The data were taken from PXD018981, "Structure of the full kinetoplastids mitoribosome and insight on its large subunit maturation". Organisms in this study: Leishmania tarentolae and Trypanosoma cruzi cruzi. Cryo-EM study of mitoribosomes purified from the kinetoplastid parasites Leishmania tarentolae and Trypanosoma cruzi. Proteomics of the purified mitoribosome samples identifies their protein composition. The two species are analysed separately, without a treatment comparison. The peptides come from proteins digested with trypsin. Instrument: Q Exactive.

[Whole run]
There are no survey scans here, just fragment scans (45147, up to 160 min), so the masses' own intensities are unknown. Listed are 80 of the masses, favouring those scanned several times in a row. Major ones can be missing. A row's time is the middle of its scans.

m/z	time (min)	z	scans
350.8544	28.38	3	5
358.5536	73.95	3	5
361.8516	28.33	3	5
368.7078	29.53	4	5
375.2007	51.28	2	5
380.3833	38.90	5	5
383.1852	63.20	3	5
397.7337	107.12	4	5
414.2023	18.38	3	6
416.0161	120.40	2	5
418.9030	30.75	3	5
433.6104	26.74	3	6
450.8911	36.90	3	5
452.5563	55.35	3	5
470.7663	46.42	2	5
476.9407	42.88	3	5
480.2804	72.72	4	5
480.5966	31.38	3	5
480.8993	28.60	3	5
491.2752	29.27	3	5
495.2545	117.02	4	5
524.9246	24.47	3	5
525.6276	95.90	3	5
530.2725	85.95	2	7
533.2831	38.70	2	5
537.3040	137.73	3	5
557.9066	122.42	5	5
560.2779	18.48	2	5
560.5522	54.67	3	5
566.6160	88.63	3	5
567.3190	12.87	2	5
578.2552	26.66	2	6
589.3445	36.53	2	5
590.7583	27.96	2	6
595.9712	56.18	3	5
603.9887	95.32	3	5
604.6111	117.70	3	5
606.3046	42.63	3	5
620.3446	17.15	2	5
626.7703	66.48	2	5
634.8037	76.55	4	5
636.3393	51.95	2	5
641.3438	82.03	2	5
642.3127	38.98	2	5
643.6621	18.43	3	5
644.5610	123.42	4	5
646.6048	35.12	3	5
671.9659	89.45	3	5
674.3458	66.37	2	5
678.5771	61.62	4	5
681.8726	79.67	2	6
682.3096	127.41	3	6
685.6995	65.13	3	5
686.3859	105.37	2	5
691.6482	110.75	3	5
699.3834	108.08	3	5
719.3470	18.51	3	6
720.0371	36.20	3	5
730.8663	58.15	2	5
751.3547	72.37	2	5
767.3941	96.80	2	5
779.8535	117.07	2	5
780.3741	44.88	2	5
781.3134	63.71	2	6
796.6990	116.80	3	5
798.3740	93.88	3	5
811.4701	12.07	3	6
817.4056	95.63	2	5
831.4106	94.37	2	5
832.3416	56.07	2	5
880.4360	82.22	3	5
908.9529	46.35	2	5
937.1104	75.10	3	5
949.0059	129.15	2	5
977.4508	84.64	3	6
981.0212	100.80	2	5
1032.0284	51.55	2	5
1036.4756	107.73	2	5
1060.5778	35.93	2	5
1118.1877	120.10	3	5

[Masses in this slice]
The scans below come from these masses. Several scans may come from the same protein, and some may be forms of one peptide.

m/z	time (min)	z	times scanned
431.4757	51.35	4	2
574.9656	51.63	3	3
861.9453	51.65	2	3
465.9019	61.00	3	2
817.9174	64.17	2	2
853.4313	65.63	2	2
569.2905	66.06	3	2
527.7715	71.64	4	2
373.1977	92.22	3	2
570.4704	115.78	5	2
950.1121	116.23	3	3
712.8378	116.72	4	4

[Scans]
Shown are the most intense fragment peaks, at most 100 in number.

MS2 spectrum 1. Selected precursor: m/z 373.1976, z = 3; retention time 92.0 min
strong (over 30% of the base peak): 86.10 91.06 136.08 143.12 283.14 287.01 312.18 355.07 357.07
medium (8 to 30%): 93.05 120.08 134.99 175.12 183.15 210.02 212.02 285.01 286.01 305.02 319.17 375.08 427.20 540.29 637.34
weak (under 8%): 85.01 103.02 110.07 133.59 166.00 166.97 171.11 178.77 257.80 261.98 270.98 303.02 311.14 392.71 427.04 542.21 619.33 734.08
Proposed sequence: GLYFPIN[Deamidated]HR
Certainty: 0.99
Also possible: none
Fragment matches: 136.08 (imm(Y)) | 312.18 (y2) | 143.12 (a2) | 86.10 (imm(L/I)) | 283.14 (YF-CO internal) | 120.08 (imm(F)) | 427.20 (y3) | 319.17 (y5++) | 637.34 (y5) | 540.29 (y4) | 175.12 (y1) | 171.11 (b2) | 311.14 (YF internal) | 392.71 (y6++) | 110.07 (imm(H))

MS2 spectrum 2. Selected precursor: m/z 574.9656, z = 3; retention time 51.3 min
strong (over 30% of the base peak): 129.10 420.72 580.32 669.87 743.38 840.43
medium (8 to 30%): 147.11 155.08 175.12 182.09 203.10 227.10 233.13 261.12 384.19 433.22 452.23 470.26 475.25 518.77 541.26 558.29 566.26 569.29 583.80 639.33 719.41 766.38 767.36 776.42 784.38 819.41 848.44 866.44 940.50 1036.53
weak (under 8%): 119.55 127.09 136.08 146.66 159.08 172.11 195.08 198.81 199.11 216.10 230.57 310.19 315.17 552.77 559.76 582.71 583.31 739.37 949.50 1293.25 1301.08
Proposed sequence: QAKTEPEVPYKYNR
Certainty: 0.99
Also possible: none
Fragment matches: 840.43 (y6) | 420.72 (y6++) | 580.32 (y4) | 743.38 (y5) | 452.23 (y3) | 767.36 (b7-NH3) | 233.13 (PY-CO internal) | 175.12 (y1) | 227.10 (EP internal) | 470.26 (y7++) | 541.26 (b5-NH3) | 558.29 (b5) | 784.38 (b7) | 182.09 (b2-H2O) | 433.22 (b8-H2O++) | 766.38 (b7-H2O) | 569.29 (prec-NH3+++) | 261.12 (PY internal) | 310.19 (b3-H2O) | 136.08 (imm(Y)) | 583.31 (y9++) | 172.11 (a2) | 199.11 (EP-CO internal)

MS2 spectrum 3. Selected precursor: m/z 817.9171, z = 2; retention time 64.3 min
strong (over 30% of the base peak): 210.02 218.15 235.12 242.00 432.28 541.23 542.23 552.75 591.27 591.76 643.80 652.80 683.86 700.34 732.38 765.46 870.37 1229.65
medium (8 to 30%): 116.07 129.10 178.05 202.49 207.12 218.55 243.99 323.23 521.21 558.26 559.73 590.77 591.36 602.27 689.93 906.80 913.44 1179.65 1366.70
Proposed sequence: GNPHDSYVPHVTIAK
Certainty: 0.99
Also possible: none
Fragment matches: 765.46 (y7) | 732.38 (y13++) | 235.12 (PH internal) | 652.80 (b12++) | 1229.65 (y11) | 432.28 (y4) | 683.86 (y12++) | 643.80 (b12-H2O++) | 700.34 (b13-H2O++) | 552.75 (b10++) | 218.15 (y2) | 870.37 (b8) | 521.21 (b5) | 602.27 (b11++) | 1366.70 (y12) | 207.12 (PH-CO internal) | 129.10 (y1-H2O)

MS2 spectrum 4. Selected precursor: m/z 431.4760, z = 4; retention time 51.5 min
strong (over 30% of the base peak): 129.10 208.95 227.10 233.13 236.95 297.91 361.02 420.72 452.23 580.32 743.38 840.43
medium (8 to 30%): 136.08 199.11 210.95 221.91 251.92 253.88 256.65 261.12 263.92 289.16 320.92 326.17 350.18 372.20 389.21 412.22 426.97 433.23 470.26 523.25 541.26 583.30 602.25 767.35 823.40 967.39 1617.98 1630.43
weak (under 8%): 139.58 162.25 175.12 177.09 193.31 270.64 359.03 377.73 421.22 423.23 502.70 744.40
The same neutral mass as scan 2, in a different charge state and at about the same time. Recurring here: scan 2's y1, y3, y4, y5, y6, y6++, y7++ and y9++.
Proposed sequence: QAKTEPEVPYKYNR
Certainty: 0.99
Also possible: none
Fragment matches: 420.72 (y6++) | 840.43 (y6) | 580.32 (y4) | 452.23 (y3) | 743.38 (y5) | 227.10 (EP internal) | 233.13 (PY-CO internal) | 583.30 (y9++) | 767.35 (b7-NH3) | 541.26 (b5-NH3) | 136.08 (imm(Y)) | 470.26 (y7++) | 326.17 (PEV internal) | 426.97 (prec-H2O++++) | 372.20 (y5++) | 412.22 (b4-NH3) | 389.21 (y9+++) | 433.23 (b8-H2O++) | 261.12 (PY internal) | 289.16 (y2) | 823.40 (y6-NH3) | 199.11 (EP-CO internal) | 175.12 (y1) | 423.23 (PEVP internal) | 270.64 (b5-H2O++)

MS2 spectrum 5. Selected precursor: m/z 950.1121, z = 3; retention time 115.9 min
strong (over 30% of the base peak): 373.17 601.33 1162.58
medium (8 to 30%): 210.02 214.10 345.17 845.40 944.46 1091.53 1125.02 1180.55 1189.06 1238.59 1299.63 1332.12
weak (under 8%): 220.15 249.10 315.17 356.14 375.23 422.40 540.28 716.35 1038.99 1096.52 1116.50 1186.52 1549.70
Proposed sequence: WWVNADHEFVHQHAFVEDPEVTR
Certainty: 0.99
Also possible: none
Fragment matches: 601.33 (y5) | 1162.58 (y10) | 373.17 (b2) | 1091.53 (y9) | 345.17 (a2) | 944.46 (y8) | 1299.63 (y11) | 1238.59 (y21++) | 845.40 (y7) | 1189.06 (y20++) | 1180.55 (y20-NH3++) | 1549.70 (b12) | 716.35 (y6) | 1038.99 (y17++) | 1096.52 (y18++) | 375.23 (y3)

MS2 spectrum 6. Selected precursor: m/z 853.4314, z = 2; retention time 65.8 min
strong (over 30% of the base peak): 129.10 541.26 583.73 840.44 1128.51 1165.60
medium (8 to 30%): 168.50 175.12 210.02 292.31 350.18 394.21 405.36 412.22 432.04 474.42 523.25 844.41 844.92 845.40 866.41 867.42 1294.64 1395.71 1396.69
Compared with scan 2, this peptide measures about 17.03 Da lighter. Shared peaks include that scan's y1 and y6. Shifted by that mass: that scan's b5 to 541.26.
Proposed sequence: [Gln->pyro-Glu]-QAKTEPEVPYKYNR
Certainty: 0.90
Also possible: none
Fragment matches: 1165.60 (y9) | 840.44 (y6) | 541.26 (b5) | 412.22 (b4) | 394.21 (b4-H2O) | 844.92 (prec-NH3++) | 1294.64 (y10) | 175.12 (y1) | 867.42 (b8 iso1) | 866.41 (b8) | 523.25 (b5-H2O)

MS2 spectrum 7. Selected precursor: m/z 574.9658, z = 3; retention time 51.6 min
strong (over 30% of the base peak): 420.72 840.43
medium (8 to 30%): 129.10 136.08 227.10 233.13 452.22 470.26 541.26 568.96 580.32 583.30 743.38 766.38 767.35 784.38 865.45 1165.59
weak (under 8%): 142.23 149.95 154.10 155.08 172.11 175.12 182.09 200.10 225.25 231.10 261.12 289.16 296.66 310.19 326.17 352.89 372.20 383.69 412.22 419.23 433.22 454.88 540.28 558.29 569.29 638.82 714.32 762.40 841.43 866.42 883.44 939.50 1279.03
Same precursor as scan 2 and at about the same time. Shared peaks include scan 2's y1, y3, y4, y5, y6, y6++, y7++ and y9++.
Proposed sequence: QAKTEPEVPYKYNR
Certainty: 0.99
Also possible: none
Fragment matches: 840.43 (y6) | 420.72 (y6++) | 743.38 (y5) | 580.32 (y4) | 452.22 (y3) | 767.35 (b7-NH3) | 583.30 (y9++) | 470.26 (y7++) | 227.10 (EP internal) | 568.96 (prec-H2O+++) | 233.13 (PY-CO internal) | 136.08 (imm(Y)) | 784.38 (b7) | 766.38 (b7-H2O) | 541.26 (b5-NH3) | 865.45 (b8-H2O) | 1165.59 (y9) | 540.28 (b5-H2O) | 762.40 (y12++) | 569.29 (prec-NH3+++) | 261.12 (PY internal) | 326.17 (PEV internal) | 182.09 (b2-H2O) | 866.42 (b8-NH3) | 383.69 (b7-H2O++) | 939.50 (y7) | 175.12 (y1) | 558.29 (b5) | 433.22 (b8-H2O++) | 372.20 (y5++) | 638.82 (y10-H2O++) | 231.10 (TE internal) | 883.44 (b8) | 310.19 (b3-H2O) | 412.22 (b4-NH3) | 289.16 (y2) | 172.11 (a2) | 200.10 (b2)

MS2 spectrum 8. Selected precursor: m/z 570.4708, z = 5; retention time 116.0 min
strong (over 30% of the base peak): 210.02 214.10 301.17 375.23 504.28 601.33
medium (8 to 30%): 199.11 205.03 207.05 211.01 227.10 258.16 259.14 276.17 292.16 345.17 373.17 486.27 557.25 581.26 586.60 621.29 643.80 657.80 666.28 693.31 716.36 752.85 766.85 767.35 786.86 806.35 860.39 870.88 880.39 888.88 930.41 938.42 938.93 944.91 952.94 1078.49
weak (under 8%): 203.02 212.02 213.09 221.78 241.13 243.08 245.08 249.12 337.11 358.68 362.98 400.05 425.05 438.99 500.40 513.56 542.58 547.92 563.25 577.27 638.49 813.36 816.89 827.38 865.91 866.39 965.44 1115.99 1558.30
Same neutral mass as scan 5, in a different charge state and at about the same time. Recurring here: that scan's b2, y3, y5 and y6.
Proposed sequence: WWVNADHEFVHQHAFVEDPEVTR
Certainty: 0.90
Also possible: none
Fragment matches: 375.23 (y3) | 301.17 (y5++) | 601.33 (y5) | 504.28 (y4) | 486.27 (y4-H2O) | 345.17 (a2) | 276.17 (y2) | 199.11 (PE-CO internal) | 373.17 (b2) | 227.10 (PE internal) | 870.88 (b14-NH3++) | 292.16 (y5-H2O++) | 259.14 (y2-NH3) | 258.16 (y2-H2O) | 586.60 (b14+++) | 952.94 (b15++) | 716.36 (y6) | 245.08 (ED internal) | 1115.99 (b18-NH3++) | 213.09 (DP internal) | 827.38 (y7-H2O) | 358.68 (y6++)

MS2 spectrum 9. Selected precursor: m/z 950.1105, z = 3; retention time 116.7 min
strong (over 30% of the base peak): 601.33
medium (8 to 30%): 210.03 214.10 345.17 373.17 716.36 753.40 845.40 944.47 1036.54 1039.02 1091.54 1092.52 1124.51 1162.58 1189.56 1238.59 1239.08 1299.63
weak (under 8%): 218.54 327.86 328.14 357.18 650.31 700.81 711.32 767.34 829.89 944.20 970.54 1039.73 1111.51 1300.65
The same precursor as scan 5. Shared peaks include scan 5's y5, y6, y7, y8, y9, y10, y11 and y21++.
Proposed sequence: WWVNADHEFVHQHAFVEDPEVTR
Certainty: 0.90
Also possible: none
Fragment matches: 601.33 (y5) | 373.17 (b2) | 1091.54 (y9) | 345.17 (a2) | 1162.58 (y10) | 1299.63 (y11) | 944.47 (y8) | 716.36 (y6) | 845.40 (y7) | 1238.59 (y21++) | 1124.51 (b18++) | 650.31 (y11++) | 711.32 (b11++)

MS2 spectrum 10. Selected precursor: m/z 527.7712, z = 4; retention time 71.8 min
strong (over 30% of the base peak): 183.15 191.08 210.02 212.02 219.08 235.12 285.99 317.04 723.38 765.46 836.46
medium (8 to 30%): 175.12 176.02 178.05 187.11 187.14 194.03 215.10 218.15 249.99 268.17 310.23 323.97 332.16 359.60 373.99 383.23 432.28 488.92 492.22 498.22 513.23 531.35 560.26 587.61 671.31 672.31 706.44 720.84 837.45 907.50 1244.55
Relative to scan 3, the neutral mass is about 473.24 Da heavier. Recurring here: that scan's y2, y4 and y7.
Proposed sequence: VDMKGNPHDSYVPHVTIAK
Certainty: 0.90
Also possible: none
Fragment matches: 723.38 (y13-H2O++) | 765.46 (y7) | 672.31 (b12++) | 531.35 (y5) | 432.28 (y4) | 383.23 (y7++) | 218.15 (y2) | 720.84 (b13++) | 1244.55 (b11) | 215.10 (b2) | 187.11 (a2)

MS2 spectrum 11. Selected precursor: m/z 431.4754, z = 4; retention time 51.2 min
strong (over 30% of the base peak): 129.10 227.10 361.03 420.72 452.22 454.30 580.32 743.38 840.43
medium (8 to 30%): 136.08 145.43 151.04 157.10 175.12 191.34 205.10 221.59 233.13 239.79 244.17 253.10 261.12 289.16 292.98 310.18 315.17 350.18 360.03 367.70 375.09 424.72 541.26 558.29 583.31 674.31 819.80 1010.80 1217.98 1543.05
Same precursor as scan 4 and at about the same time. Shared peaks include that scan's y1, y2, y3, y4, y5, y6, y6++ and y9++.
Proposed sequence: QAKTEPEVPYKYNR
Certainty: 0.99
Also possible: none
Fragment matches: 420.72 (y6++) | 840.43 (y6) | 580.32 (y4) | 452.22 (y3) | 743.38 (y5) | 175.12 (y1) | 136.08 (imm(Y)) | 541.26 (b5-NH3) | 558.29 (b5) | 583.31 (y9++) | 289.16 (y2)

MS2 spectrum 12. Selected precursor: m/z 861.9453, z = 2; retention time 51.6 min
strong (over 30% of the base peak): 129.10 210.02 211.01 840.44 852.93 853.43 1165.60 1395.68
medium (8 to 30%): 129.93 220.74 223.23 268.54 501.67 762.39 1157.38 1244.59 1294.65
The same neutral mass as scan 7, at another charge and at about the same time. Recurring here: that scan's y6, y9 and y12++.
Proposed sequence: QAKTEPEVPYKYNR
Certainty: 0.90
Also possible: none
Fragment matches: 1165.60 (y9) | 853.43 (prec-NH3++) | 852.93 (prec-H2O++) | 1395.68 (y11) | 840.44 (y6) | 1294.65 (y10) | 762.39 (y12++)

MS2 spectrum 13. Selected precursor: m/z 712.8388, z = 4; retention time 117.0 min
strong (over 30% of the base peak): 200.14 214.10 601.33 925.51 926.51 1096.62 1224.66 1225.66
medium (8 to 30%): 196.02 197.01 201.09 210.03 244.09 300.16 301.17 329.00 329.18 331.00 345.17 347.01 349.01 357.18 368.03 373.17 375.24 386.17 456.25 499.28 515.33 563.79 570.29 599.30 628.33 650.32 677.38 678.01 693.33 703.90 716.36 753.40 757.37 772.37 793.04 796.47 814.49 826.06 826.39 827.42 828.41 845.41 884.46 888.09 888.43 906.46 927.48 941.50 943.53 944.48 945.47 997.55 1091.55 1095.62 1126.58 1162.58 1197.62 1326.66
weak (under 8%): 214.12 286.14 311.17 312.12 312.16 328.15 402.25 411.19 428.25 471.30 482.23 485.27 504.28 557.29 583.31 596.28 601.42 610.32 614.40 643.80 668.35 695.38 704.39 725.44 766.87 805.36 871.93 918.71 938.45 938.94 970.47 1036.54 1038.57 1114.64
The same neutral mass as scan 8, in a different charge state. Shared peaks include scan 8's b2, y3, y4, y5, y5++ and y6.
Proposed sequence: WWVNADHEFVHQHAFVEDPEVTR
Certainty: 0.99
Also possible: none
Fragment matches: 601.33 (y5) | 1162.58 (y10) | 1091.55 (y9) | 845.41 (y7) | 345.17 (a2) | 375.24 (y3) | 888.43 (y22+++ iso1) | 716.36 (y6) | 944.48 (y8) | 301.17 (y5++) | 793.04 (y20+++) | 650.32 (y11++) | 888.09 (y22+++) | 826.06 (y21+++) | 373.17 (b2) | 970.47 (y16++) | 504.28 (y4) | 583.31 (y5-H2O)

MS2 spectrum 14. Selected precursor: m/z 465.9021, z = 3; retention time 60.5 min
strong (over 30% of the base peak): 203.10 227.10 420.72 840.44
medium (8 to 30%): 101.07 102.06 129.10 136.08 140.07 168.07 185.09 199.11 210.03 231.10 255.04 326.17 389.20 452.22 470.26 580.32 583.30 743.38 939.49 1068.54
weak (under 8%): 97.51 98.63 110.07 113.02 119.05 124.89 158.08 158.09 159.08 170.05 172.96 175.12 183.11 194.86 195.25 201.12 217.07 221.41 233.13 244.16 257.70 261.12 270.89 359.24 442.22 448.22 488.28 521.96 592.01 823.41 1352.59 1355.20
Relative to scan 11, this peptide measures about 327.19 Da lighter. The peaks in common include that scan's y1, y3, y4, y5, y6, y6++ and y9++. Shifted by that mass: that scan's b5 to 231.10 (b2 here).
Proposed sequence: TEPEVPYKYNR
Certainty: 0.99
Also possible: none
Fragment matches: 840.44 (y6) | 227.10 (EP internal) | 203.10 (a2) | 420.72 (y6++) | 199.11 (EP-CO internal) | 583.30 (y9++) | 326.17 (PEV internal) | 136.08 (imm(Y)) | 470.26 (y7++) | 231.10 (b2) | 102.06 (imm(E)) | 939.49 (y7) | 452.22 (y3) | 389.20 (y9+++) | 743.38 (y5) | 580.32 (y4) | 1068.54 (y8) | 175.12 (y1) | 233.13 (PY-CO internal) | 823.41 (y6-NH3) | 488.28 (VPYK internal) | 261.12 (PY internal) | 158.09 (y1-NH3)

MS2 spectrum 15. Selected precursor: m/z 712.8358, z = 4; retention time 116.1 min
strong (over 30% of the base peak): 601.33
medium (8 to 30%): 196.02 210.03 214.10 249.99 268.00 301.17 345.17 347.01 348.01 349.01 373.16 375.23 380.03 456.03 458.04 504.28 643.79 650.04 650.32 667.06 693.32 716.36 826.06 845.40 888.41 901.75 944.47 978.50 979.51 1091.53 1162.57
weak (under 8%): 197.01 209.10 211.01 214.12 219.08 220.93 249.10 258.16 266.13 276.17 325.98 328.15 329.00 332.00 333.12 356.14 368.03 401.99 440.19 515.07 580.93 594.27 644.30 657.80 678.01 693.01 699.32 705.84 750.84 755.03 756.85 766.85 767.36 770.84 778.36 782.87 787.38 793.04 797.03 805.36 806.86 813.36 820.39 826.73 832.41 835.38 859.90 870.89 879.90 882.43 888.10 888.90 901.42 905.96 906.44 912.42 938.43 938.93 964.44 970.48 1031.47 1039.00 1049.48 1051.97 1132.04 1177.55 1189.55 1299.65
Same neutral mass as scan 5, at another charge and at about the same time. Shared peaks include scan 5's y5, y6, y7, y8, y9, y10, y11 and y17++.
Proposed sequence: WWVNADHEFVHQHAFVEDPEVTR
Certainty: 0.99
Also possible: none
Fragment matches: 601.33 (y5) | 1091.53 (y9) | 845.40 (y7) | 345.17 (a2) | 301.17 (y5++) | 1162.57 (y10) | 944.47 (y8) | 826.06 (y21+++) | 375.23 (y3) | 373.16 (b2) | 716.36 (y6) | 504.28 (y4) | 650.32 (y11++) | 970.48 (y16++) | 1299.65 (y11) | 793.04 (y20+++) | 258.16 (y2-H2O) | 1039.00 (y17++) | 693.01 (y17+++) | 905.96 (y15++) | 870.89 (b14-NH3++) | 888.10 (y22+++) | 705.84 (y12-NH3++) | 266.13 (HQ internal) | 209.10 (HA internal) | 835.38 (b13-NH3++) | 782.87 (y13++) | 699.32 (y6-NH3) | 276.17 (y2) | 832.41 (y14++) | 755.03 (y19+++) | 1132.04 (y19++)

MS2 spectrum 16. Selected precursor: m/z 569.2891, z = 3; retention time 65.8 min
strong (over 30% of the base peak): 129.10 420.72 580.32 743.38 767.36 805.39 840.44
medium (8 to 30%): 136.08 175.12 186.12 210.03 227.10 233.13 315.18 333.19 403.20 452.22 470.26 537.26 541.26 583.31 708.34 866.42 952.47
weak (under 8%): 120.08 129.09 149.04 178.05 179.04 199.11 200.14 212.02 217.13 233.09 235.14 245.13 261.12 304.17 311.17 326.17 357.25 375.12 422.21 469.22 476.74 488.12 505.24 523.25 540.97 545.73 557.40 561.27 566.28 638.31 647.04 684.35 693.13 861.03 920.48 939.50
The same neutral mass as scan 6, at another charge and at about the same time. The peaks in common include scan 6's b5, b8, y1 and y6.
Proposed sequence: [Gln->pyro-Glu]-QAKTEPEVPYKYNR
Certainty: 0.99
Also possible: none
Fragment matches: 840.44 (y6) | 420.72 (y6++) | 767.36 (b7) | 743.38 (y5) | 580.32 (y4) | 227.10 (EP internal) | 541.26 (b5) | 452.22 (y3) | 136.08 (imm(Y)) | 866.42 (b8) | 233.13 (PY-CO internal) | 175.12 (y1) | 583.31 (y9++) | 470.26 (y7++) | 638.31 (b6) | 326.17 (PEV internal) | 939.50 (y7) | 261.12 (PY internal) | 523.25 (b5-H2O) | 199.11 (EP-CO internal) | 311.17 (b3) | 200.14 (AK internal)

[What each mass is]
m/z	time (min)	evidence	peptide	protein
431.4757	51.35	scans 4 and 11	QAKTEPEVPYKYNR	Uncharacterized protein (A0A2V2UYH1)
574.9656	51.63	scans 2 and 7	QAKTEPEVPYKYNR	Uncharacterized protein (A0A2V2UYH1)
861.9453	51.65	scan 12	QAKTEPEVPYKYNR	Uncharacterized protein (A0A2V2UYH1)
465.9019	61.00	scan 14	TEPEVPYKYNR	Uncharacterized protein (A0A2V2UYH1)
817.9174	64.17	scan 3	GNPHDSYVPHVTIAK	A-kinase anchor protein 7-like phosphoesterase domain-containing protein (A0A640KNW8)
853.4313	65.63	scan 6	[Gln->pyro-Glu]-QAKTEPEVPYKYNR	Uncharacterized protein (A0A2V2UYH1)
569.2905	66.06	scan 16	[Gln->pyro-Glu]-QAKTEPEVPYKYNR	Uncharacterized protein (A0A2V2UYH1)
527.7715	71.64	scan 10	VDMKGNPHDSYVPHVTIAK	A-kinase anchor protein 7-like phosphoesterase domain-containing protein (A0A640KNW8)
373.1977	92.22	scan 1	GLYFPIN[Deamidated]HR	A-kinase anchor protein 7-like phosphoesterase domain-containing protein (A0A640KNW8)
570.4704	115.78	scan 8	WWVNADHEFVHQHAFVEDPEVTR	Uncharacterized protein (A0A2V2UYH1)
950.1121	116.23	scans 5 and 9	WWVNADHEFVHQHAFVEDPEVTR	Uncharacterized protein (A0A2V2UYH1)
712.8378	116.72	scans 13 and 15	WWVNADHEFVHQHAFVEDPEVTR	Uncharacterized protein (A0A2V2UYH1)

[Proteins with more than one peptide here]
- Scans 1, 3 and 10: 3 peptides of A-kinase anchor protein 7-like phosphoesterase domain-containing protein (LtaPh_3207000, A0A640KNW8, Leishmania tarentolae). These scans cover residues 16-24 and 207-225 of its 282 residues.
- Scans 2, 4, 5, 6, 7, 8, 9, 11, 12, 13, 14, 15 and 16: 3 peptides of Uncharacterized protein (C4B63_84g174c, A0A2V2UYH1, Trypanosoma cruzi). These scans cover residues 39-75 of its 143 residues.